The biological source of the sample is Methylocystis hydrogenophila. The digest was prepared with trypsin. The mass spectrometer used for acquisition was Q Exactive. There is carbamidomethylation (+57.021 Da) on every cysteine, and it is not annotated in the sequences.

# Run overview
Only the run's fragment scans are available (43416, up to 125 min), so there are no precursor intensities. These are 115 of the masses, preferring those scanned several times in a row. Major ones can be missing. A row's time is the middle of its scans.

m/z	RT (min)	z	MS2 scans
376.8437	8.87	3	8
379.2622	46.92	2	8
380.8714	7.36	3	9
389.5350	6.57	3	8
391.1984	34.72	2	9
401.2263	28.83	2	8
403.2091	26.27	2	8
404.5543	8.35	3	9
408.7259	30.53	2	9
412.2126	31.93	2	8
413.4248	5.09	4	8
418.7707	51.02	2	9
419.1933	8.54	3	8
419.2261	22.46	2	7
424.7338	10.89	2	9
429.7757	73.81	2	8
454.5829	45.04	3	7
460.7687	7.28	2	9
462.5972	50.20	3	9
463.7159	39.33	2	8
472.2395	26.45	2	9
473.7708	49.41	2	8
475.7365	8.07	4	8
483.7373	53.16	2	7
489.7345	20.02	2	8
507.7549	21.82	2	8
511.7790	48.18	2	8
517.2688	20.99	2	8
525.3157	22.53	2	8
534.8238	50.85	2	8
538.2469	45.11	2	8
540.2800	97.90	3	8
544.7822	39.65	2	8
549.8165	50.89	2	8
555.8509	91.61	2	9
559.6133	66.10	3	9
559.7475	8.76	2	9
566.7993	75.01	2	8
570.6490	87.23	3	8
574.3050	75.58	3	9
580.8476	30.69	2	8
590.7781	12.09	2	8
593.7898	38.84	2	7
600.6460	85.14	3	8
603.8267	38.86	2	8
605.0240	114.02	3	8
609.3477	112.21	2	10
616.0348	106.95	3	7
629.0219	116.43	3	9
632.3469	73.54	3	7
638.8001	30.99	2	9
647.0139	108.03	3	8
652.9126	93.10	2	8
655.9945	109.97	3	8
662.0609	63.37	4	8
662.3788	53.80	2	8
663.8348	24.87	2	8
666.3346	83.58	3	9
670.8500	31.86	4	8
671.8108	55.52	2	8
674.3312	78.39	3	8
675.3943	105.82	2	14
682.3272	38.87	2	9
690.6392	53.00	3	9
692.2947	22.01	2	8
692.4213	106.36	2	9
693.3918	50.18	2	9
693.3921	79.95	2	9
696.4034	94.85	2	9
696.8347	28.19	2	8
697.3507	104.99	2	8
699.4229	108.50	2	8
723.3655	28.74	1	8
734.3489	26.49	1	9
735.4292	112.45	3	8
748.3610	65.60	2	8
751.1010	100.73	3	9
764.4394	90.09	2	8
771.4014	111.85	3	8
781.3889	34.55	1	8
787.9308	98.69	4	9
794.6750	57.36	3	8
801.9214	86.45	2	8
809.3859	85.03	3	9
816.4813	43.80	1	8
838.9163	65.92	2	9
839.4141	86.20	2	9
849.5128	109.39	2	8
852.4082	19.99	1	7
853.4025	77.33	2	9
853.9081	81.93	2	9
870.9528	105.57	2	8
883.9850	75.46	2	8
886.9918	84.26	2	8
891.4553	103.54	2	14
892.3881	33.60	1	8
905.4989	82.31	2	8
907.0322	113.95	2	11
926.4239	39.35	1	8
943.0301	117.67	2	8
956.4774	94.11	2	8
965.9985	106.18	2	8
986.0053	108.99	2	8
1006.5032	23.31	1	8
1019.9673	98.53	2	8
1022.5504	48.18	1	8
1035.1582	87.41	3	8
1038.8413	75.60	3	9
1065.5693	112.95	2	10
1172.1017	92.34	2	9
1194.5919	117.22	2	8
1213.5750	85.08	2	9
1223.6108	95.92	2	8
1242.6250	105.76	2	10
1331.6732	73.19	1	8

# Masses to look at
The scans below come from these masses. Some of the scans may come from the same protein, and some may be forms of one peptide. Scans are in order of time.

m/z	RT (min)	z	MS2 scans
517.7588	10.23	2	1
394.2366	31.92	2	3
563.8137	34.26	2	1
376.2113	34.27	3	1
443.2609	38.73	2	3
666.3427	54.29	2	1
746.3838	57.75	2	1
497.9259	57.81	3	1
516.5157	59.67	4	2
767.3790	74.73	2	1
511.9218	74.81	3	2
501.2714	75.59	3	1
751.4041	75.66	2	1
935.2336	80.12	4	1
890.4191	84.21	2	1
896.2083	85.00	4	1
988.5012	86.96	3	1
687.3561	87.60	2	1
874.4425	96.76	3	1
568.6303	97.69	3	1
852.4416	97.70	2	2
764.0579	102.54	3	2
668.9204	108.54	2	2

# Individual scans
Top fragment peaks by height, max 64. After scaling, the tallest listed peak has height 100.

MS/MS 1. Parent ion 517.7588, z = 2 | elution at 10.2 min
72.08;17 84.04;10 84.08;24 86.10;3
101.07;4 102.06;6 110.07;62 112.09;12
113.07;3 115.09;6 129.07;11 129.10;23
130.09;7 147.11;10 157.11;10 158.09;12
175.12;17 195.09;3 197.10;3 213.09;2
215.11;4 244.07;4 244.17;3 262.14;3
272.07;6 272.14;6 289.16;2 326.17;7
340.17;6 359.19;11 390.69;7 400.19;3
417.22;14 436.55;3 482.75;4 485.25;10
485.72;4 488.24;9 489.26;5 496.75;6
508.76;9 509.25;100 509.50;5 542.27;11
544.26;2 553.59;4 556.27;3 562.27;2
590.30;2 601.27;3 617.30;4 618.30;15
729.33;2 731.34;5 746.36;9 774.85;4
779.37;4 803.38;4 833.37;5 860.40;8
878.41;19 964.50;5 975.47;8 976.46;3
Candidates:
#1 RFNAEQGGR	firm, 99%
Labelled peaks: 175.12 -> y(1), 289.16 -> y(3), 417.22 -> y(4), 617.30 -> y(6), 731.34 -> y(7), 878.41 -> y(8), 489.26 -> b(4), 618.30 -> b(5), 746.36 -> b(6), 803.38 -> b(7), 860.40 -> b(8), 157.11 -> y(1)-18, 158.09 -> y(1)-17, 215.11 -> y(2)-17, 272.14 -> y(3)-17, 400.19 -> y(4)-17, 601.27 -> b(5)-17, 729.33 -> b(6)-17, 590.30 -> a(5), 508.76 -> parent-18^2+, 509.25 -> parent-17^2+, 84.04 -> imm(E-18), 101.07 -> imm(Q), 102.06 -> imm(E), 112.09 -> imm(R-17)
Probably mixed in: RAAADGHTIAHHSYSHPDK [z=4] - 147.11 -> y(1), 262.14 -> y(2), 359.19 -> y(3), 485.25 -> b(5), 542.27 -> b(6), 964.50 -> b(10)

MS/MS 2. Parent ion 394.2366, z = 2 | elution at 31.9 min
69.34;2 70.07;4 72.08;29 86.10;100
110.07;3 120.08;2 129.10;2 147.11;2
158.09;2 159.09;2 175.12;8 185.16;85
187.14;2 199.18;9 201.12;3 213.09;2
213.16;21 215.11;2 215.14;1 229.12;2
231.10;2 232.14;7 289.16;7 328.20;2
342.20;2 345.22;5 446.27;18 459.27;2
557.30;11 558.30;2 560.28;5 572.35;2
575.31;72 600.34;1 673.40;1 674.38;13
Candidates:
#1 LVETLGR	firm, 99%
Labelled peaks: 175.12 -> y(1), 232.14 -> y(2), 345.22 -> y(3), 446.27 -> y(4), 575.31 -> y(5), 674.38 -> y(6), 213.16 -> b(2), 342.20 -> b(3), 158.09 -> y(1)-17, 215.11 -> y(2)-17, 328.20 -> y(3)-17, 557.30 -> y(5)-18, 185.16 -> a(2), 187.14 -> int TL-28, 201.12 -> int VE-28, 213.09 -> int ET-18, 215.14 -> int TL, 229.12 -> int VE, 231.10 -> int ET, 72.08 -> imm(V), 86.10 -> imm(L/I)

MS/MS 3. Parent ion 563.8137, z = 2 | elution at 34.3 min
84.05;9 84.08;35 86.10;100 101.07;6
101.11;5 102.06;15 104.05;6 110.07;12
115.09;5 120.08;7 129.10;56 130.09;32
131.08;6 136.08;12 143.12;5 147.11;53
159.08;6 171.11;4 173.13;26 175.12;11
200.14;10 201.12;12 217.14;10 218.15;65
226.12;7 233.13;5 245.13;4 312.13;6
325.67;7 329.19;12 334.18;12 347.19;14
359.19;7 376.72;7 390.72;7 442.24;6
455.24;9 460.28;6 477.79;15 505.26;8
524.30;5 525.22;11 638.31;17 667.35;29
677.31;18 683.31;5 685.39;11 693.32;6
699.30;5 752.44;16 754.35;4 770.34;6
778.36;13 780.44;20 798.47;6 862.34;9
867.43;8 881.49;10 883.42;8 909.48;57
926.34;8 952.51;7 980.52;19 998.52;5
Candidates:
#1 GDRLPQIEAK	firm, 99%
Labelled peaks: 147.11 -> y(1), 218.15 -> y(2), 347.19 -> y(3), 460.28 -> y(4), 685.39 -> y(6), 798.47 -> y(7), 477.79 -> y(8)^2+, 442.24 -> b(4), 667.35 -> b(6), 334.18 -> b(6)^2+, 780.44 -> b(7), 390.72 -> b(7)^2+, 909.48 -> b(8), 455.24 -> b(8)^2+, 980.52 -> b(9), 129.10 -> y(1)-18, 130.09 -> y(1)-17, 200.14 -> y(2)-18, 201.12 -> y(2)-17, 312.13 -> b(3)-17, 325.67 -> b(6)-17^2+, 752.44 -> a(7), 881.49 -> a(8), 226.12 -> int PQ, 84.05 -> imm(E-18), 84.08 -> imm(K-17), 86.10 -> imm(L/I), 101.07 -> imm(Q), 101.11 -> imm(K), 102.06 -> imm(E)
Probably mixed in: MGHAGAIISATGDSAAEK [z=3] - 505.26 -> y(5), 525.22 -> b(6), 638.31 -> b(7), 677.31 -> y(7), 778.36 -> y(8)

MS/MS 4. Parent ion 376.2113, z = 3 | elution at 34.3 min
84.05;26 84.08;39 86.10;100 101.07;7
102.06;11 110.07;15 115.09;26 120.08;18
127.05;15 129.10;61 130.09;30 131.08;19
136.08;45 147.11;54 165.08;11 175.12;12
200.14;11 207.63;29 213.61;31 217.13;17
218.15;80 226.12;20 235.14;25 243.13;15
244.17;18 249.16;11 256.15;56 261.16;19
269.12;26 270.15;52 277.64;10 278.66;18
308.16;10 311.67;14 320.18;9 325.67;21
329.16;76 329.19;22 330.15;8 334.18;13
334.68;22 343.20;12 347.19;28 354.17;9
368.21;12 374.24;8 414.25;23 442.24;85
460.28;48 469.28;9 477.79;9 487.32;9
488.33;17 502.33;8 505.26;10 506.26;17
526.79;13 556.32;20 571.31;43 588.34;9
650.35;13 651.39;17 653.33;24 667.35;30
Same neutral mass as scan 3, in a different charge state and at about the same time. Recurring here: that scan's b(4), b(6), b(6)^2+, y(1), y(2), y(3), y(4) and y(8)^2+.
Candidates:
#1 GDRLPQIEAK	firm, 99%
Labelled peaks: 147.11 -> y(1), 218.15 -> y(2), 347.19 -> y(3), 460.28 -> y(4), 588.34 -> y(5), 343.20 -> y(6)^2+, 477.79 -> y(8)^2+, 329.16 -> b(3), 165.08 -> b(3)^2+, 442.24 -> b(4), 270.15 -> b(5)^2+, 667.35 -> b(6), 334.18 -> b(6)^2+, 129.10 -> y(1)-18, 130.09 -> y(1)-17, 200.14 -> y(2)-18, 329.19 -> y(3)-18, 571.31 -> y(5)-17, 334.68 -> y(6)-17^2+, 469.28 -> y(8)-17^2+, 526.79 -> y(9)-17^2+, 325.67 -> b(6)-17^2+, 414.25 -> a(4), 226.12 -> int PQ, 243.13 -> int IE, 84.05 -> imm(E-18), 84.08 -> imm(K-17), 86.10 -> imm(L/I), 101.07 -> imm(Q), 102.06 -> imm(E)

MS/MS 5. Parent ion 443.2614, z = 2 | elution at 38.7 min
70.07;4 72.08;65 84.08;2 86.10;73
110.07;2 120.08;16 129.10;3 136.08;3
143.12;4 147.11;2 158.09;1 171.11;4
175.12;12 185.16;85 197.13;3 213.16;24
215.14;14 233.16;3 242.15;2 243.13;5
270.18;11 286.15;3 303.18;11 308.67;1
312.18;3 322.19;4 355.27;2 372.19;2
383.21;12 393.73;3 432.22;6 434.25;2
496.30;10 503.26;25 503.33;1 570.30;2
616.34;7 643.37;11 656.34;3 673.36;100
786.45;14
Candidates:
#1 VLGLAEQR	firm, 99%
Labelled peaks: 175.12 -> y(1), 303.18 -> y(2), 432.22 -> y(3), 503.26 -> y(4), 616.34 -> y(5), 308.67 -> y(5)^2+, 673.36 -> y(6), 786.45 -> y(7), 393.73 -> y(7)^2+, 213.16 -> b(2), 270.18 -> b(3), 158.09 -> y(1)-17, 286.15 -> y(2)-17, 656.34 -> y(6)-17, 185.16 -> a(2), 143.12 -> int LG-28, 171.11 -> int LG, 242.15 -> int GLA, 72.08 -> imm(V), 86.10 -> imm(L/I)

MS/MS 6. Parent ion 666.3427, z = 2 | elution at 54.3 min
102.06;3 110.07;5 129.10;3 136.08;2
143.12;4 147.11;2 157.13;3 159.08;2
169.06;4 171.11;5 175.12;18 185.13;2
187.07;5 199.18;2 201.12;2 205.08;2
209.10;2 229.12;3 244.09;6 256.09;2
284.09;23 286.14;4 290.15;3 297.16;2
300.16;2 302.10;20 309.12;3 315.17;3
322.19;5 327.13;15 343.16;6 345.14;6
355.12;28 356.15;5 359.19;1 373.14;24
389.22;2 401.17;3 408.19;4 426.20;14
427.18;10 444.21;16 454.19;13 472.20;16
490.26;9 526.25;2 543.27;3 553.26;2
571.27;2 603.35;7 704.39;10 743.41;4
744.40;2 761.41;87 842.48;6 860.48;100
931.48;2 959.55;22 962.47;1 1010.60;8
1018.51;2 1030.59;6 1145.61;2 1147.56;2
Candidates:
#1 EGDAVVGTLTVDR	firm, 99%
Labelled peaks: 175.12 -> y(1), 290.15 -> y(2), 389.22 -> y(3), 490.26 -> y(4), 603.35 -> y(5), 704.39 -> y(6), 761.41 -> y(7), 860.48 -> y(8), 959.55 -> y(9), 1030.59 -> y(10), 1145.61 -> y(11), 187.07 -> b(2), 302.10 -> b(3), 373.14 -> b(4), 472.20 -> b(5), 571.27 -> b(6), 743.41 -> y(7)-18, 842.48 -> y(8)-18, 169.06 -> b(2)-18, 284.09 -> b(3)-18, 355.12 -> b(4)-18, 454.19 -> b(5)-18, 553.26 -> b(6)-18, 102.06 -> a(1), 159.08 -> a(2), 345.14 -> a(4), 444.21 -> a(5), 543.27 -> a(6), 143.12 -> int AV-28, 171.11 -> int AV, 201.12 -> int TV, 244.09 -> int GDA, 286.14 -> int DAV, 343.16 -> int GDAV

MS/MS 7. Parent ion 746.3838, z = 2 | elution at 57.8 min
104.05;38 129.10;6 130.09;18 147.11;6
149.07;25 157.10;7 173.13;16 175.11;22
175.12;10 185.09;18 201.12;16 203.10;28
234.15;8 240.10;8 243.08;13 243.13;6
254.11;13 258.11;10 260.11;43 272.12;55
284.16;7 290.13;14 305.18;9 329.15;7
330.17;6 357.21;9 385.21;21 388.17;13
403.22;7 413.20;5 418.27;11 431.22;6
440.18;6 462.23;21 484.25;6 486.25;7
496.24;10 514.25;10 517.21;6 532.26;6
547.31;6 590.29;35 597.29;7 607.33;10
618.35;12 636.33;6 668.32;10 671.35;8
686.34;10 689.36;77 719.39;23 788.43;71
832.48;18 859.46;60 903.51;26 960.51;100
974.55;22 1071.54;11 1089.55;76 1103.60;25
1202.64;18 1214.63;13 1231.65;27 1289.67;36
Candidates:
#1 TTSLETAVVQSAER	firm, 99%
Labelled peaks: 175.12 -> y(1), 462.23 -> y(4), 590.29 -> y(5), 689.36 -> y(6), 788.43 -> y(7), 859.46 -> y(8), 960.51 -> y(9), 1089.55 -> y(10), 1202.64 -> y(11), 1289.67 -> y(12), 203.10 -> b(2), 290.13 -> b(3), 403.22 -> b(4), 532.26 -> b(5), 671.35 -> y(6)-18, 1071.54 -> y(10)-18, 636.33 -> y(12)-18^2+, 185.09 -> b(2)-18, 272.12 -> b(3)-18, 385.21 -> b(4)-18, 514.25 -> b(5)-18, 686.34 -> b(7)-18, 175.11 -> a(2), 173.13 -> int SL-28, 201.12 -> int SL, 243.13 -> int LE, 330.17 -> int SLE, 431.22 -> int TSLE
Probably mixed in: MQQEAALTAELASK [z=2] - 147.11 -> y(1), 234.15 -> y(2), 260.11 -> b(2), 305.18 -> y(3), 388.17 -> b(3), 418.27 -> y(4), 517.21 -> b(4), 547.31 -> y(5), 618.35 -> y(6), 719.39 -> y(7), 832.48 -> y(8), 903.51 -> y(9), 974.55 -> y(10), 1103.60 -> y(11), 1231.65 -> y(12)

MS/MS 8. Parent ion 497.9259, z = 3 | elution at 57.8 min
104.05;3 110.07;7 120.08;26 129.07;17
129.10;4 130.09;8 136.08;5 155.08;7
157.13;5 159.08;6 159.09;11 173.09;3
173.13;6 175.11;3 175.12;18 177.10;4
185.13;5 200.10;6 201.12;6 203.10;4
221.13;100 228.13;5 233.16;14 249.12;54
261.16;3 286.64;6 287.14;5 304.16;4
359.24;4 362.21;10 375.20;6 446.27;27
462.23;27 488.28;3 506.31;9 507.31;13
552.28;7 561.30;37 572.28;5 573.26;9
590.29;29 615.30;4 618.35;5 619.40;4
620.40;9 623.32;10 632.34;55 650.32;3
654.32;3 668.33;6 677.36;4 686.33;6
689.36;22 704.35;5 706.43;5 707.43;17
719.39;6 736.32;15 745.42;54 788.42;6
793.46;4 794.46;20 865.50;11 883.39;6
Same neutral mass as scan 7, at another charge and at about the same time. Shared peaks include that scan's b(2), y(1), y(4), y(5), y(6) and y(7).
Candidates:
#1 TTSLETAVVQSAER	firm, 99%
Labelled peaks: 175.12 -> y(1), 304.16 -> y(2), 375.20 -> y(3), 462.23 -> y(4), 590.29 -> y(5), 689.36 -> y(6), 788.42 -> y(7), 203.10 -> b(2), 704.35 -> b(7), 287.14 -> y(2)-17, 572.28 -> y(5)-18, 573.26 -> y(5)-17, 286.64 -> y(5)-18^2+, 615.30 -> b(6)-18, 686.33 -> b(7)-18, 175.11 -> a(2)
Probably mixed in: GAASSIFLAR [z=2] - 129.07 -> b(2), 200.10 -> b(3), 359.24 -> y(3), 506.31 -> y(4), 793.46 -> y(7)

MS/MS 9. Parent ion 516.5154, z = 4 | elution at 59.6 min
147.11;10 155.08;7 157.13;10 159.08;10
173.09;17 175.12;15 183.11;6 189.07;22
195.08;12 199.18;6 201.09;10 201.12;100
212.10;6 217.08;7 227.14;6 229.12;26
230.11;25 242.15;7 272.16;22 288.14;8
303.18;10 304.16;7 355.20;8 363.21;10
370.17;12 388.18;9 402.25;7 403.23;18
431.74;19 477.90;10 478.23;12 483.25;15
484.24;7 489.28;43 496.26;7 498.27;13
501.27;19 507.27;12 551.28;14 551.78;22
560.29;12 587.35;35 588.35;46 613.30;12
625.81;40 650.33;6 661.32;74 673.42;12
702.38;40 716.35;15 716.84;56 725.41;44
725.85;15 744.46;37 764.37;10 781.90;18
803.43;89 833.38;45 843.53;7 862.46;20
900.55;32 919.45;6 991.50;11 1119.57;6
Candidates:
#1 TQSALLQAMQEHHVS[Formyl]VAGK	good, 85%
Labelled peaks: 147.11 -> y(1), 489.28 -> y(5), 588.35 -> y(6), 725.41 -> y(7), 363.21 -> y(7)^2+, 862.46 -> y(8), 431.74 -> y(8)^2+, 991.50 -> y(9), 496.26 -> y(9)^2+, 1119.57 -> y(10), 560.29 -> y(10)^2+, 625.81 -> y(11)^2+, 661.32 -> y(12)^2+, 781.90 -> y(14)^2+, 230.11 -> b(2), 388.18 -> b(4), 501.27 -> b(5), 551.28 -> y(10)-18^2+, 551.78 -> y(10)-17^2+, 716.35 -> y(13)-18^2+, 716.84 -> y(13)-17^2+, 212.10 -> b(2)-18, 370.17 -> b(4)-18, 483.25 -> b(5)-18, 484.24 -> b(5)-17, 272.16 -> int SAL

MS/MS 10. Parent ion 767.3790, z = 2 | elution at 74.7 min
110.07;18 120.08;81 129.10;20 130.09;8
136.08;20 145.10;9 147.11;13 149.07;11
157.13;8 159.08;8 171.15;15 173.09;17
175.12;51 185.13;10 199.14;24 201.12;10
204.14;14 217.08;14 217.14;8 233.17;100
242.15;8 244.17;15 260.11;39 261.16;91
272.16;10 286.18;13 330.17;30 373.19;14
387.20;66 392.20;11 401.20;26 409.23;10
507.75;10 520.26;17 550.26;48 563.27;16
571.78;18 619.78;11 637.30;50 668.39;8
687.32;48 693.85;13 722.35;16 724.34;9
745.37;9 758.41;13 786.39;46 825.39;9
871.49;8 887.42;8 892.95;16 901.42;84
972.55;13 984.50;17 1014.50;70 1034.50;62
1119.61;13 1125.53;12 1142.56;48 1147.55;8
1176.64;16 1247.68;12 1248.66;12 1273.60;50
Candidates:
#1 FLMQIDVHYPDR	firm, 99%
Labelled peaks: 175.12 -> y(1), 387.20 -> y(3), 550.26 -> y(4), 687.32 -> y(5), 786.39 -> y(6), 901.42 -> y(7), 1014.50 -> y(8), 507.75 -> y(8)^2+, 1142.56 -> y(9), 571.78 -> y(9)^2+, 1273.60 -> y(10), 637.30 -> y(10)^2+, 693.85 -> y(11)^2+, 261.16 -> b(2), 392.20 -> b(3), 520.26 -> b(4), 984.50 -> b(8), 1147.55 -> b(9), 1125.53 -> y(9)-17, 563.27 -> y(9)-17^2+, 233.17 -> a(2), 242.15 -> int QI, 260.11 -> int MQ, 110.07 -> imm(H), 120.08 -> imm(F), 136.08 -> imm(Y)

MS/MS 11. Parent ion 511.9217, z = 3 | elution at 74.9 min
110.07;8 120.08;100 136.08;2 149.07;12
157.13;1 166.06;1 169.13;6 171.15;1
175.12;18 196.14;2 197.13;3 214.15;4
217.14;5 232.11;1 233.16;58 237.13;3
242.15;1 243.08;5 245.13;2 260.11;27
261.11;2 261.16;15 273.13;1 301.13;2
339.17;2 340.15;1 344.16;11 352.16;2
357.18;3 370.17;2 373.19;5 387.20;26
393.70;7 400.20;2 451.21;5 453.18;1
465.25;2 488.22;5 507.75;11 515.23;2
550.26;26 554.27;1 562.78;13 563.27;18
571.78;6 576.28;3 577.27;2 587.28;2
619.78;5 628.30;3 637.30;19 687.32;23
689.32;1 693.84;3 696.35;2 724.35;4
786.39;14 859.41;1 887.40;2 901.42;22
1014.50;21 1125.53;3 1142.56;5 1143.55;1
Same neutral mass as scan 10, in a different charge state and at about the same time. Recurring here: scan 10's y(6), y(7), y(8), y(8)^2+, y(9), y(9)^2+, y(10)^2+ and y(11)^2+.
Candidates:
#1 FLMQIDVHYPDR	firm, 99%
Labelled peaks: 175.12 -> y(1), 387.20 -> y(3), 550.26 -> y(4), 687.32 -> y(5), 344.16 -> y(5)^2+, 786.39 -> y(6), 393.70 -> y(6)^2+, 901.42 -> y(7), 451.21 -> y(7)^2+, 1014.50 -> y(8), 507.75 -> y(8)^2+, 1142.56 -> y(9), 571.78 -> y(9)^2+, 637.30 -> y(10)^2+, 693.84 -> y(11)^2+, 261.16 -> b(2), 370.17 -> y(3)-17, 1125.53 -> y(9)-17, 562.78 -> y(9)-18^2+, 563.27 -> y(9)-17^2+, 628.30 -> y(10)-18^2+, 233.16 -> a(2), 214.15 -> int QI-28, 217.14 -> int LM-28, 232.11 -> int MQ-28, 237.13 -> int VH, 242.15 -> int QI, 245.13 -> int LM, 260.11 -> int MQ, 273.13 -> int HY-28, 301.13 -> int HY, 352.16 -> int DVH, 357.18 -> int QID, 373.19 -> int LMQ, 400.20 -> int VHY, 465.25 -> int IDVH, 488.22 -> int MQID, 515.23 -> int DVHY, 110.07 -> imm(H), 120.08 -> imm(F), 136.08 -> imm(Y)

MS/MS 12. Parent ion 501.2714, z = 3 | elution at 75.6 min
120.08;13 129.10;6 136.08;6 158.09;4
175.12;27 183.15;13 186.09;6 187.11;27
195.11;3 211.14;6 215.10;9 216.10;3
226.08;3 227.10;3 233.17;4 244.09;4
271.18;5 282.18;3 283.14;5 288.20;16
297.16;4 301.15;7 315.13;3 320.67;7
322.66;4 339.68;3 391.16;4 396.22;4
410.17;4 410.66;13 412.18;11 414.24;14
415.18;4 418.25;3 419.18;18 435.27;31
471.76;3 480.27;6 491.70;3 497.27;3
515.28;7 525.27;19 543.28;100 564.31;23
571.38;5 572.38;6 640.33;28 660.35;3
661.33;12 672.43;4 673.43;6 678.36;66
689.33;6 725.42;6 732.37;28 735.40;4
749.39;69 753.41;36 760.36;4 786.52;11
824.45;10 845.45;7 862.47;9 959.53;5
Candidates:
#1 KGDLEPLANEFLR	firm, 99%
Labelled peaks: 175.12 -> y(1), 288.20 -> y(2), 435.27 -> y(3), 564.31 -> y(4), 678.36 -> y(5), 339.68 -> y(5)^2+, 749.39 -> y(6), 862.47 -> y(7), 959.53 -> y(8), 480.27 -> y(8)^2+, 301.15 -> b(3), 414.24 -> b(4), 543.28 -> b(5), 640.33 -> b(6), 320.67 -> b(6)^2+, 753.41 -> b(7), 824.45 -> b(8), 158.09 -> y(1)-17, 271.18 -> y(2)-17, 418.25 -> y(3)-17, 661.33 -> y(5)-17, 732.37 -> y(6)-17, 845.45 -> y(7)-17, 471.76 -> y(8)-17^2+, 283.14 -> b(3)-18, 396.22 -> b(4)-18, 525.27 -> b(5)-18, 735.40 -> b(7)-18, 515.28 -> a(5), 725.42 -> a(7), 183.15 -> int PL-28, 186.09 -> int AN, 211.14 -> int PL, 216.10 -> int NE-28, 226.08 -> int NE-18, 227.10 -> int EP, 244.09 -> int NE, 282.18 -> int PLA, 315.13 -> int ANE, 391.16 -> int NEF, 415.18 -> int GDLE, 120.08 -> imm(F)

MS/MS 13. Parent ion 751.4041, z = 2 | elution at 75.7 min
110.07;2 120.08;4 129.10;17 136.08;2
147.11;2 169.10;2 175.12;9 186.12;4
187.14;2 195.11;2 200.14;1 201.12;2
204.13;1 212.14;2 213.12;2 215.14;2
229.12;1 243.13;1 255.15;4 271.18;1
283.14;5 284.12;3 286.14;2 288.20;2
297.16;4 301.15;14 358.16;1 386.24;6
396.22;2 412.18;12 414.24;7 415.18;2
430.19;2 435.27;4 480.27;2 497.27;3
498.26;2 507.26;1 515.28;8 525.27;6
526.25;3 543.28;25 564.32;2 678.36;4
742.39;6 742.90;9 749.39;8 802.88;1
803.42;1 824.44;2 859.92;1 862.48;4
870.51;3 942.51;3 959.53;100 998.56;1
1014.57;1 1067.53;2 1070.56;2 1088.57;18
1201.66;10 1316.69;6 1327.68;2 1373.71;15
Same neutral mass as scan 12, in a different charge state and at about the same time. Recurring here: that scan's y(2), y(3), y(4), y(5), y(6), y(7), y(8) and y(8)^2+.
Candidates:
#1 KGDLEPLANEFLR	firm, 99%
Labelled peaks: 175.12 -> y(1), 288.20 -> y(2), 435.27 -> y(3), 564.32 -> y(4), 678.36 -> y(5), 749.39 -> y(6), 862.48 -> y(7), 959.53 -> y(8), 480.27 -> y(8)^2+, 1088.57 -> y(9), 1201.66 -> y(10), 1316.69 -> y(11), 1373.71 -> y(12), 186.12 -> b(2), 301.15 -> b(3), 414.24 -> b(4), 543.28 -> b(5), 824.44 -> b(8), 1067.53 -> b(10), 1327.68 -> b(12), 271.18 -> y(2)-17, 942.51 -> y(8)-17, 1070.56 -> y(9)-18, 169.10 -> b(2)-17, 283.14 -> b(3)-18, 284.12 -> b(3)-17, 396.22 -> b(4)-18, 525.27 -> b(5)-18, 526.25 -> b(5)-17, 386.24 -> a(4), 515.28 -> a(5), 742.39 -> parent-18^2+, 742.90 -> parent-17^2+, 201.12 -> int DL-28, 215.14 -> int LE-28, 229.12 -> int DL, 243.13 -> int LE, 286.14 -> int GDL, 358.16 -> int DLE, 415.18 -> int GDLE, 120.08 -> imm(F)

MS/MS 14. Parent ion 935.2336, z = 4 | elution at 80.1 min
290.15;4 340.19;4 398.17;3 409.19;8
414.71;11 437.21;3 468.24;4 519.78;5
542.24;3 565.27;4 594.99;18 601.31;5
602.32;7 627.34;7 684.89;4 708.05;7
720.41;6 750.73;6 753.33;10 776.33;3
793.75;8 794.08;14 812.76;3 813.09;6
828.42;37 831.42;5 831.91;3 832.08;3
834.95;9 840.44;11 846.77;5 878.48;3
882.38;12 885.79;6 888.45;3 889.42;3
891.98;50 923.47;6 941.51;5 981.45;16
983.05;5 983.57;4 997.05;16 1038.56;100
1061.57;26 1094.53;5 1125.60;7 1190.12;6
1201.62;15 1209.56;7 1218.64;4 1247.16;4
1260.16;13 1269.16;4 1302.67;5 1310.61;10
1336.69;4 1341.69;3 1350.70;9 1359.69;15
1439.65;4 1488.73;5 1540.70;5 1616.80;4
Candidates:
#1 RHDLPRPFHVLATQNPLEQEGTYPLPEAQLDR	firm, 99%
Labelled peaks: 290.15 -> y(2), 602.32 -> y(5), 828.42 -> y(7), 414.71 -> y(7)^2+, 941.51 -> y(8), 1038.56 -> y(9), 519.78 -> y(9)^2+, 1201.62 -> y(10), 601.31 -> y(10)^2+, 1302.67 -> y(11), 1359.69 -> y(12), 1488.73 -> y(13), 1616.80 -> y(14), 409.19 -> b(3), 684.89 -> b(11)^2+, 720.41 -> b(12)^2+, 834.95 -> b(14)^2+, 891.98 -> b(15)^2+, 594.99 -> b(15)^3+, 627.34 -> b(16)^3+, 997.05 -> b(17)^2+, 1061.57 -> b(18)^2+, 708.05 -> b(18)^3+, 1125.60 -> b(19)^2+, 750.73 -> b(19)^3+, 1190.12 -> b(20)^2+, 793.75 -> b(20)^3+, 1218.64 -> b(21)^2+, 812.76 -> b(21)^3+, 1269.16 -> b(22)^2+, 1350.70 -> b(23)^2+, 1341.69 -> y(12)-18, 1260.16 -> b(22)-18^2+, 340.19 -> int PLE, 468.24 -> int PLEQ, 794.08 -> b(20)^3+ isotope, 813.09 -> b(21)^3+ isotope

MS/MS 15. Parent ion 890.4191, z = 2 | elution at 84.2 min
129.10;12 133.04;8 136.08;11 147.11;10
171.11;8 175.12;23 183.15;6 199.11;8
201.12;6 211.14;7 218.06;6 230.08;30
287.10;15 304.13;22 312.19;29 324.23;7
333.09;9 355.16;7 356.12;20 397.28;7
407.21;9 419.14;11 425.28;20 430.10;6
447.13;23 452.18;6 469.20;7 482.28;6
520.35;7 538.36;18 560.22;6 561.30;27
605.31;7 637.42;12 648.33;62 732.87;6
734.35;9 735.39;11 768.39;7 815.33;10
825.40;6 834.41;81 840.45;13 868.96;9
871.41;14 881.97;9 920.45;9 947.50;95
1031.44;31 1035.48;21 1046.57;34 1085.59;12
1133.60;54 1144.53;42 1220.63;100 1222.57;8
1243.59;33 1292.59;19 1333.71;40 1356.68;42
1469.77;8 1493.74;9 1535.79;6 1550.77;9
Candidates:
#1 NDGCLSSVLWSGSLER	firm, 99%
Labelled peaks: 175.12 -> y(1), 561.30 -> y(5), 648.33 -> y(6), 834.41 -> y(7), 947.50 -> y(8), 1046.57 -> y(9), 1133.60 -> y(10), 1220.63 -> y(11), 1333.71 -> y(12), 1493.74 -> y(13), 1550.77 -> y(14), 230.08 -> b(2), 287.10 -> b(3), 447.13 -> b(4), 560.22 -> b(5), 430.10 -> b(4)-17, 815.33 -> b(8)-18, 419.14 -> a(4), 201.12 -> int LS, 218.06 -> int GC, 333.09 -> int DGC, 133.04 -> imm(C(cam))
Probably mixed in: TPLILVLCHEACGAVK [z=2] - 147.11 -> y(1), 199.11 -> b(2), 312.19 -> b(3), 425.28 -> b(4), 538.36 -> b(5), 605.31 -> y(6), 637.42 -> b(6), 734.35 -> y(7), 871.41 -> y(8), 1031.44 -> y(9), 1144.53 -> y(10), 1243.59 -> y(11), 1356.68 -> y(12), 1469.77 -> y(13)

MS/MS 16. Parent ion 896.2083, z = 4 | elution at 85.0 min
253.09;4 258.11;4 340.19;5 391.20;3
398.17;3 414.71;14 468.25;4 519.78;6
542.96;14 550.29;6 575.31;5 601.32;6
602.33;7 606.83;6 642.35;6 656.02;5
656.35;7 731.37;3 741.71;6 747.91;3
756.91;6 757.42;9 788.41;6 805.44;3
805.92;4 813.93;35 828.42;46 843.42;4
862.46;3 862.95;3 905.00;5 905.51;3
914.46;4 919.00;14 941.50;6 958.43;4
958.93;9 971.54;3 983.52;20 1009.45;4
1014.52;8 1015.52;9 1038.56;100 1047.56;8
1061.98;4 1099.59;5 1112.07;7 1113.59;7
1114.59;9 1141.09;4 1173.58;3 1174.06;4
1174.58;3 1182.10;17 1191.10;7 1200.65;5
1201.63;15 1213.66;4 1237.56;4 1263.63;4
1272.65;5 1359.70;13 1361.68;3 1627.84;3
Against scan 14, the neutral mass is about 156.10 Da lighter. Recurring here: scan 14's y(7), y(7)^2+, y(8), y(9), y(9)^2+, y(10), y(10)^2+ and y(12). Moved by the same mass, divided by the ion's charge: scan 14's b(3) to 253.09 (b(2) here), b(11)^2+ to 606.83 (b(10)^2+ here), b(12)^2+ to 642.35 (b(11)^2+ here), b(14)^2+ to 756.91 (b(13)^2+ here), b(15)^2+ to 813.93 (b(14)^2+ here).
Candidates:
#1 HDLPRPFHVLATQNPLEQEGTYPLPEAQLDR	firm, 99%
Labelled peaks: 602.33 -> y(5), 731.37 -> y(6), 828.42 -> y(7), 414.71 -> y(7)^2+, 941.50 -> y(8), 1038.56 -> y(9), 519.78 -> y(9)^2+, 1201.63 -> y(10), 601.32 -> y(10)^2+, 1359.70 -> y(12), 253.09 -> b(2), 550.29 -> b(9)^2+, 606.83 -> b(10)^2+, 642.35 -> b(11)^2+, 756.91 -> b(13)^2+, 813.93 -> b(14)^2+, 542.96 -> b(14)^3+, 862.46 -> b(15)^2+, 575.31 -> b(15)^3+, 919.00 -> b(16)^2+, 983.52 -> b(17)^2+, 656.02 -> b(17)^3+, 1047.56 -> b(18)^2+, 1112.07 -> b(19)^2+, 741.71 -> b(19)^3+, 1191.10 -> b(21)^2+, 1272.65 -> b(22)^2+, 1182.10 -> b(21)-18^2+, 1263.63 -> b(22)-18^2+, 258.11 -> int EQ, 340.19 -> int PLE, 468.25 -> int PLEQ, 656.35 -> b(17)^3+ isotope, 757.42 -> b(13)^2+ isotope

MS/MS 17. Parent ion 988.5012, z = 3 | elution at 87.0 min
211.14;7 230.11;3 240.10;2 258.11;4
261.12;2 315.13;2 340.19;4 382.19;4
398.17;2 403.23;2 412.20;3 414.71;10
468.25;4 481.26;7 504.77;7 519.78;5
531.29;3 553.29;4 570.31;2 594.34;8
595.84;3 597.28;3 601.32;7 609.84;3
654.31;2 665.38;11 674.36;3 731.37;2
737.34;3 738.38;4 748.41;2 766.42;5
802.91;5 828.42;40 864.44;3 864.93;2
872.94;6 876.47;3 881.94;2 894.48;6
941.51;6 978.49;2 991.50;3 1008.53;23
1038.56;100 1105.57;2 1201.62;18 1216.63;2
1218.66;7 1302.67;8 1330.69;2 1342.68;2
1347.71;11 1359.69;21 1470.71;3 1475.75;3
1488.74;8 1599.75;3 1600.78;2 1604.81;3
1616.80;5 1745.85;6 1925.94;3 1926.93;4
Relative to scan 16, this peptide measures about 618.32 Da lighter. Shared peaks include scan 16's y(7), y(7)^2+, y(8), y(9), y(9)^2+, y(10), y(10)^2+ and y(12). Shifted by that mass, divided by the ion's charge: scan 16's b(14)^2+ to 504.77 (b(9)^2+ here), b(15)^2+ to 553.29 (b(10)^2+ here), b(16)^2+ to 609.84 (b(11)^2+ here), b(17)^2+ to 674.36 (b(12)^2+ here), b(18)^2+ to 738.38 (b(13)^2+ here).
Candidates:
#1 PFHVLATQNPLEQEGTYPLPEAQLDR	firm, 99%
Labelled peaks: 403.23 -> y(3), 531.29 -> y(4), 731.37 -> y(6), 828.42 -> y(7), 414.71 -> y(7)^2+, 941.51 -> y(8), 1038.56 -> y(9), 519.78 -> y(9)^2+, 1201.62 -> y(10), 601.32 -> y(10)^2+, 1302.67 -> y(11), 1359.69 -> y(12), 1488.74 -> y(13), 1616.80 -> y(14), 1745.85 -> y(15), 978.49 -> y(17)^2+, 382.19 -> b(3), 481.26 -> b(4), 594.34 -> b(5), 665.38 -> b(6), 766.42 -> b(7), 894.48 -> b(8), 1008.53 -> b(9), 504.77 -> b(9)^2+, 1105.57 -> b(10), 553.29 -> b(10)^2+, 1218.66 -> b(11), 609.84 -> b(11)^2+, 1347.71 -> b(12), 674.36 -> b(12)^2+, 1475.75 -> b(13), 738.38 -> b(13)^2+, 1604.81 -> b(14), 802.91 -> b(14)^2+, 881.94 -> b(16)^2+, 1925.94 -> b(17), 1470.71 -> y(13)-18, 748.41 -> b(7)-18, 876.47 -> b(8)-18, 991.50 -> b(9)-17, 1330.69 -> b(12)-17, 872.94 -> b(16)-18^2+, 211.14 -> int PL, 230.11 -> int TQ, 240.10 -> int EQ-18, 258.11 -> int EQ, 261.12 -> int YP, 315.13 -> int QEG, 340.19 -> int PLE, 468.25 -> int PLEQ, 654.31 -> int PLEQEG, 1926.93 -> b(17) isotope

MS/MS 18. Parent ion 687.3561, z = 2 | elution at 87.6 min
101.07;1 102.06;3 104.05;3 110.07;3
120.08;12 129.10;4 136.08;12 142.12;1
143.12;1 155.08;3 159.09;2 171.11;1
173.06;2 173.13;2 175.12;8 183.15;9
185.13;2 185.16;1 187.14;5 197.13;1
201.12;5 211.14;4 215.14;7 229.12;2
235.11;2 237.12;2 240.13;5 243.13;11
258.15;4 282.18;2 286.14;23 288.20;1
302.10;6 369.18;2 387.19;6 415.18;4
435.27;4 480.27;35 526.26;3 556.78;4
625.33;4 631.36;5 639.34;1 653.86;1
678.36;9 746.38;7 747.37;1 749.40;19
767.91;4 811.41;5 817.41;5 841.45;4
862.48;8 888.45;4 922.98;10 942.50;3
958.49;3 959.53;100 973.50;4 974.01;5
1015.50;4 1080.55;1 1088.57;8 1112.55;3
Relative to scan 12, the neutral mass is about 128.09 Da lighter. Shared peaks include scan 12's y(1), y(2), y(3), y(5), y(6), y(7), y(8) and y(8)^2+. Shifted by that mass: that scan's b(3) to 173.06 (b(2) here), b(4) to 286.14 (b(3) here), b(5) to 415.18 (b(4) here).
Candidates:
#1 GDLEPLANEFLR	firm, 99%
Labelled peaks: 175.12 -> y(1), 288.20 -> y(2), 435.27 -> y(3), 678.36 -> y(5), 749.40 -> y(6), 862.48 -> y(7), 959.53 -> y(8), 480.27 -> y(8)^2+, 1088.57 -> y(9), 173.06 -> b(2), 286.14 -> b(3), 415.18 -> b(4), 942.50 -> y(8)-17, 258.15 -> a(3), 387.19 -> a(4), 183.15 -> int PL-28, 185.13 -> int LA, 201.12 -> int DL-28, 211.14 -> int PL, 215.14 -> int LE-28, 229.12 -> int DL, 243.13 -> int LE, 282.18 -> int PLA, 102.06 -> imm(E), 120.08 -> imm(F)

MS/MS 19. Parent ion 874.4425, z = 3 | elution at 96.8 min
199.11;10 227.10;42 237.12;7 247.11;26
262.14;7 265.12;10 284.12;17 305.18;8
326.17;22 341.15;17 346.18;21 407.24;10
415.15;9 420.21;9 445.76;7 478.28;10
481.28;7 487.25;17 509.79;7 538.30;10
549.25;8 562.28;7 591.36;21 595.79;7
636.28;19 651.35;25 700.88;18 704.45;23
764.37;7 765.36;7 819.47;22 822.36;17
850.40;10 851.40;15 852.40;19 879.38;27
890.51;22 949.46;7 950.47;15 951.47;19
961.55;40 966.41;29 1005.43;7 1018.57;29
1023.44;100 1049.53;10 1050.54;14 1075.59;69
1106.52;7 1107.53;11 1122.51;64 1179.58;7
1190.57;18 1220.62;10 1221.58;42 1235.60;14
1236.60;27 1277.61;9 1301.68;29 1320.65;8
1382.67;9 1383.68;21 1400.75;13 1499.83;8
Candidates:
#1 HGLVALLDAAGGPEVVVGSGWSEDSAK	firm, 99%
Labelled peaks: 305.18 -> y(3), 420.21 -> y(4), 549.25 -> y(5), 636.28 -> y(6), 822.36 -> y(7), 879.38 -> y(8), 966.41 -> y(9), 1023.44 -> y(10), 1122.51 -> y(11), 1221.58 -> y(12), 1320.65 -> y(13), 407.24 -> b(4), 478.28 -> b(5), 591.36 -> b(6), 704.45 -> b(7), 819.47 -> b(8), 890.51 -> b(9), 445.76 -> b(9)^2+, 961.55 -> b(10), 481.28 -> b(10)^2+, 1018.57 -> b(11), 509.79 -> b(11)^2+, 1075.59 -> b(12), 538.30 -> b(12)^2+, 1301.68 -> b(14), 651.35 -> b(14)^2+, 1400.75 -> b(15), 700.88 -> b(15)^2+, 1499.83 -> b(16), 1005.43 -> y(10)-18, 765.36 -> y(15)-17^2+, 199.11 -> int PE-28, 227.10 -> int PE, 284.12 -> int GPE, 326.17 -> int PEV, 341.15 -> int GGPE

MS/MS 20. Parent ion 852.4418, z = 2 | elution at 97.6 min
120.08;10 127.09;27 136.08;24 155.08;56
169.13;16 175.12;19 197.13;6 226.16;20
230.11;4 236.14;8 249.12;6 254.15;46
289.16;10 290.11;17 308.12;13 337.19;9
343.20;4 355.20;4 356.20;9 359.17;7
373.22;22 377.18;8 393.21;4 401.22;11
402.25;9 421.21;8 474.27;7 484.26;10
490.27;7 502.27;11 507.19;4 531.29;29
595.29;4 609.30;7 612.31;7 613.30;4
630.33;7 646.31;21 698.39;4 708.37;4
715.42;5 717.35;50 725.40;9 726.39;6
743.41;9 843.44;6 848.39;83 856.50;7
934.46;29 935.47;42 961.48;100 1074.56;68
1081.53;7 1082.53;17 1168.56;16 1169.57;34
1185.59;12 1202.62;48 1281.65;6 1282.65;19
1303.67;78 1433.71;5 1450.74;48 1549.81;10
Candidates:
#1 GPVFTQLLMADEINR	firm, 99%
Labelled peaks: 175.12 -> y(1), 289.16 -> y(2), 402.25 -> y(3), 531.29 -> y(4), 646.31 -> y(5), 717.35 -> y(6), 848.39 -> y(7), 961.48 -> y(8), 1074.56 -> y(9), 1202.62 -> y(10), 1303.67 -> y(11), 1450.74 -> y(12), 1549.81 -> y(13), 155.08 -> b(2), 254.15 -> b(3), 401.22 -> b(4), 502.27 -> b(5), 630.33 -> b(6), 743.41 -> b(7), 1185.59 -> y(10)-17, 1433.71 -> y(12)-17, 236.14 -> b(3)-18, 484.26 -> b(5)-18, 612.31 -> b(6)-18, 613.30 -> b(6)-17, 725.40 -> b(7)-18, 726.39 -> b(7)-17, 127.09 -> a(2), 226.16 -> a(3), 373.22 -> a(4), 474.27 -> a(5), 715.42 -> a(7), 843.44 -> parent-18^2+, 169.13 -> int PV-28, 197.13 -> int PV, 230.11 -> int TQ, 249.12 -> int FT, 343.20 -> int TQL, 359.17 -> int FTQ-18, 377.18 -> int FTQ, 120.08 -> imm(F)
Probably mixed in: GSYLLSFPVEGYVDR [z=2] - 308.12 -> b(3), 421.21 -> b(4), 609.30 -> y(5), 934.46 -> y(8), 1081.53 -> y(9), 1168.56 -> y(10), 1281.65 -> y(11)

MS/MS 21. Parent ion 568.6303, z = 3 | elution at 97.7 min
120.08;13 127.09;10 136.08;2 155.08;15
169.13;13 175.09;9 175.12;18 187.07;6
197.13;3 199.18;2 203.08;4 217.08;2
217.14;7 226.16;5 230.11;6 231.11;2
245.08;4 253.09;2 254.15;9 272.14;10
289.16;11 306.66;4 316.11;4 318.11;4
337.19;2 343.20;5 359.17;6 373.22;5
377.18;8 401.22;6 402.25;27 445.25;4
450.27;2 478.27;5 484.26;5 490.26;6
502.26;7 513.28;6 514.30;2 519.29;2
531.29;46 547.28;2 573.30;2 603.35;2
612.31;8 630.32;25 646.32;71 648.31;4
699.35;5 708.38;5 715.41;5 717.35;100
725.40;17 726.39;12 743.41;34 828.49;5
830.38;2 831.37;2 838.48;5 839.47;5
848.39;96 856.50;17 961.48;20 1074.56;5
The same neutral mass as scan 20, in a different charge state and at about the same time. Shared peaks include scan 20's y(2), y(3), y(4), y(5), y(6), y(7), y(8) and y(9).
Candidates:
#1 GPVFTQLLMADEINR	firm, 99%
Labelled peaks: 175.12 -> y(1), 289.16 -> y(2), 402.25 -> y(3), 531.29 -> y(4), 646.32 -> y(5), 717.35 -> y(6), 848.39 -> y(7), 961.48 -> y(8), 1074.56 -> y(9), 155.08 -> b(2), 254.15 -> b(3), 401.22 -> b(4), 502.26 -> b(5), 630.32 -> b(6), 743.41 -> b(7), 856.50 -> b(8), 272.14 -> y(2)-17, 513.28 -> y(4)-18, 699.35 -> y(6)-18, 830.38 -> y(7)-18, 831.37 -> y(7)-17, 484.26 -> b(5)-18, 612.31 -> b(6)-18, 725.40 -> b(7)-18, 838.48 -> b(8)-18, 839.47 -> b(8)-17, 127.09 -> a(2), 226.16 -> a(3), 373.22 -> a(4), 715.41 -> a(7), 828.49 -> a(8), 169.13 -> int PV-28, 175.09 -> int MA-28, 187.07 -> int AD, 197.13 -> int PV, 203.08 -> int MA, 217.08 -> int DE-28, 230.11 -> int TQ, 245.08 -> int DE, 316.11 -> int ADE, 318.11 -> int MAD, 343.20 -> int TQL, 359.17 -> int FTQ-18, 377.18 -> int FTQ, 445.25 -> int PVFT, 490.26 -> int FTQL, 573.30 -> int PVFTQ, 120.08 -> imm(F)

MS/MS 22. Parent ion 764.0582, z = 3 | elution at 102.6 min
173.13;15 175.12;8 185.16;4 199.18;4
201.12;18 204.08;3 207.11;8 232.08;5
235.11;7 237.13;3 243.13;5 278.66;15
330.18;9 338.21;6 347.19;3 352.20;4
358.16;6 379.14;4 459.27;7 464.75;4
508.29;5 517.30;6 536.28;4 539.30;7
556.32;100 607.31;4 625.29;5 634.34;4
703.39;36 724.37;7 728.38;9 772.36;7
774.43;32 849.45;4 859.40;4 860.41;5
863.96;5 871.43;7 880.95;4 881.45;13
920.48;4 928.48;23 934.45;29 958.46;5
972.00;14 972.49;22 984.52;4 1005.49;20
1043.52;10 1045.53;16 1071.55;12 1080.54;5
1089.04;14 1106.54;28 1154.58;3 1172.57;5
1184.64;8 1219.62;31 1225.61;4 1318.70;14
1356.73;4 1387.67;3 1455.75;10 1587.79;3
Candidates:
#1 LSFSESALHVLTACAFPGNIR	firm, 99%
Labelled peaks: 175.12 -> y(1), 459.27 -> y(4), 556.32 -> y(5), 278.66 -> y(5)^2+, 703.39 -> y(6), 352.20 -> y(6)^2+, 774.43 -> y(7), 934.45 -> y(8), 1005.49 -> y(9), 1106.54 -> y(10), 1219.62 -> y(11), 1318.70 -> y(12), 1455.75 -> y(13), 728.38 -> y(13)^2+, 863.96 -> y(16)^2+, 928.48 -> y(17)^2+, 972.00 -> y(18)^2+, 1045.53 -> y(19)^2+, 1089.04 -> y(20)^2+, 201.12 -> b(2), 1071.55 -> b(10), 536.28 -> b(10)^2+, 1184.64 -> b(11), 1356.73 -> b(13), 1587.79 -> b(15), 539.30 -> y(5)-17, 1080.54 -> y(20)-17^2+, 330.18 -> b(3)-18, 634.34 -> b(12)-18^2+, 173.13 -> a(2), 204.08 -> int AC-28, 207.11 -> int SF-28, 232.08 -> int AC, 235.11 -> int SF, 237.13 -> int HV, 379.14 -> int CAF, 972.49 -> y(18)^2+ isotope

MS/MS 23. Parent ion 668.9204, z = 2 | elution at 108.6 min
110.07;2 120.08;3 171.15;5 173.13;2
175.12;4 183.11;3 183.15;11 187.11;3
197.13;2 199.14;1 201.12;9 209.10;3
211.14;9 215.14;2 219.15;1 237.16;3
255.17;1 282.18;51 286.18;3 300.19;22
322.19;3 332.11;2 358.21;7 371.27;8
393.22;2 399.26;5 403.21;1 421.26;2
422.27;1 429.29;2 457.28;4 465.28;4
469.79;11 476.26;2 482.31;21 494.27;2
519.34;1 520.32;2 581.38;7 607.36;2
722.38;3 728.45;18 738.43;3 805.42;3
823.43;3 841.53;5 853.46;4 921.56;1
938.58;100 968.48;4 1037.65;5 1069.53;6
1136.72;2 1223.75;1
Candidates:
#1 ISVVPIFVPPLR	firm, 99%
Labelled peaks: 175.12 -> y(1), 482.31 -> y(4), 581.38 -> y(5), 728.45 -> y(6), 841.53 -> y(7), 938.58 -> y(8), 469.79 -> y(8)^2+, 1037.65 -> y(9), 1136.72 -> y(10), 1223.75 -> y(11), 201.12 -> b(2), 300.19 -> b(3), 399.26 -> b(4), 465.28 -> y(4)-17, 921.56 -> y(8)-17, 183.11 -> b(2)-18, 282.18 -> b(3)-18, 173.13 -> a(2), 371.27 -> a(4), 171.15 -> int VV-28, 183.15 -> int PI-28, 187.11 -> int SV, 197.13 -> int VP, 199.14 -> int VV, 211.14 -> int PI, 286.18 -> int SVV, 358.21 -> int PIF, 457.28 -> int VPIF, 120.08 -> imm(F)

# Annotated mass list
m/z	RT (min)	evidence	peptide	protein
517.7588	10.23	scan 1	RFNAEQGGR	nifA
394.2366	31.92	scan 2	LVETLGR	MoxR family ATPase (A0A3G8M394)
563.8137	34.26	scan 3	GDRLPQIEAK	nifA
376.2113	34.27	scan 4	GDRLPQIEAK	nifA
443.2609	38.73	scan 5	VLGLAEQR	MoxR family ATPase (A0A3G8M394)
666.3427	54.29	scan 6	EGDAVVGTLTVDR	nifA
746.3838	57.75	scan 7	TTSLETAVVQSAER	MoxR family ATPase (A0A3G8M394)
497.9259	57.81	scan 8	TTSLETAVVQSAER	MoxR family ATPase (A0A3G8M394)
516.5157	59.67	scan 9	TQSALLQAMQEHHVS[Formyl]VAGK	MoxR family ATPase (A0A3G8M394)
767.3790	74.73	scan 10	FLMQIDVHYPDR	MoxR family ATPase (A0A3G8M394)
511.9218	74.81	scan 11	FLMQIDVHYPDR	MoxR family ATPase (A0A3G8M394)
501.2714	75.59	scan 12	KGDLEPLANEFLR	nifA
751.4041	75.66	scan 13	KGDLEPLANEFLR	nifA
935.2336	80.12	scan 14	RHDLPRPFHVLATQNPLEQEGTYPLPEAQLDR	MoxR family ATPase (A0A3G8M394)
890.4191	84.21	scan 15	NDGCLSSVLWSGSLER	nifA
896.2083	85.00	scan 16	HDLPRPFHVLATQNPLEQEGTYPLPEAQLDR	MoxR family ATPase (A0A3G8M394)
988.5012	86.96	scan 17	PFHVLATQNPLEQEGTYPLPEAQLDR	MoxR family ATPase (A0A3G8M394)
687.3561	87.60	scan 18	GDLEPLANEFLR	nifA
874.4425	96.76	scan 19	HGLVALLDAAGGPEVVVGSGWSEDSAK	nifA
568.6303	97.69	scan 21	GPVFTQLLMADEINR	MoxR family ATPase (A0A3G8M394)
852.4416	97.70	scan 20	GPVFTQLLMADEINR	MoxR family ATPase (A0A3G8M394)
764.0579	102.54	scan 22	LSFSESALHVLTACAFPGNIR	nifA
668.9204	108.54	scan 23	ISVVPIFVPPLR	nifA

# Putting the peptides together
- Scans 1, 3, 4, 6, 12, 13, 15, 18, 19, 22 and 23: 9 peptides of Nif-specific regulatory protein (nifA, A0A3G8M8G2, Methylocystis rosea). These scans cover residues 59-85, 142-154, 205-214, 382-393, 396-438 and 465-480 of its 580 residues.
- Scans 2, 5, 7, 8, 9, 10, 11, 14, 16, 17, 20 and 21: 9 peptides of MoxR family ATPase (EHO51_06720, A0A3G8M394, Methylocystis rosea). These scans cover residues 8-21, 70-84, 117-131 and 136-198 of its 334 residues.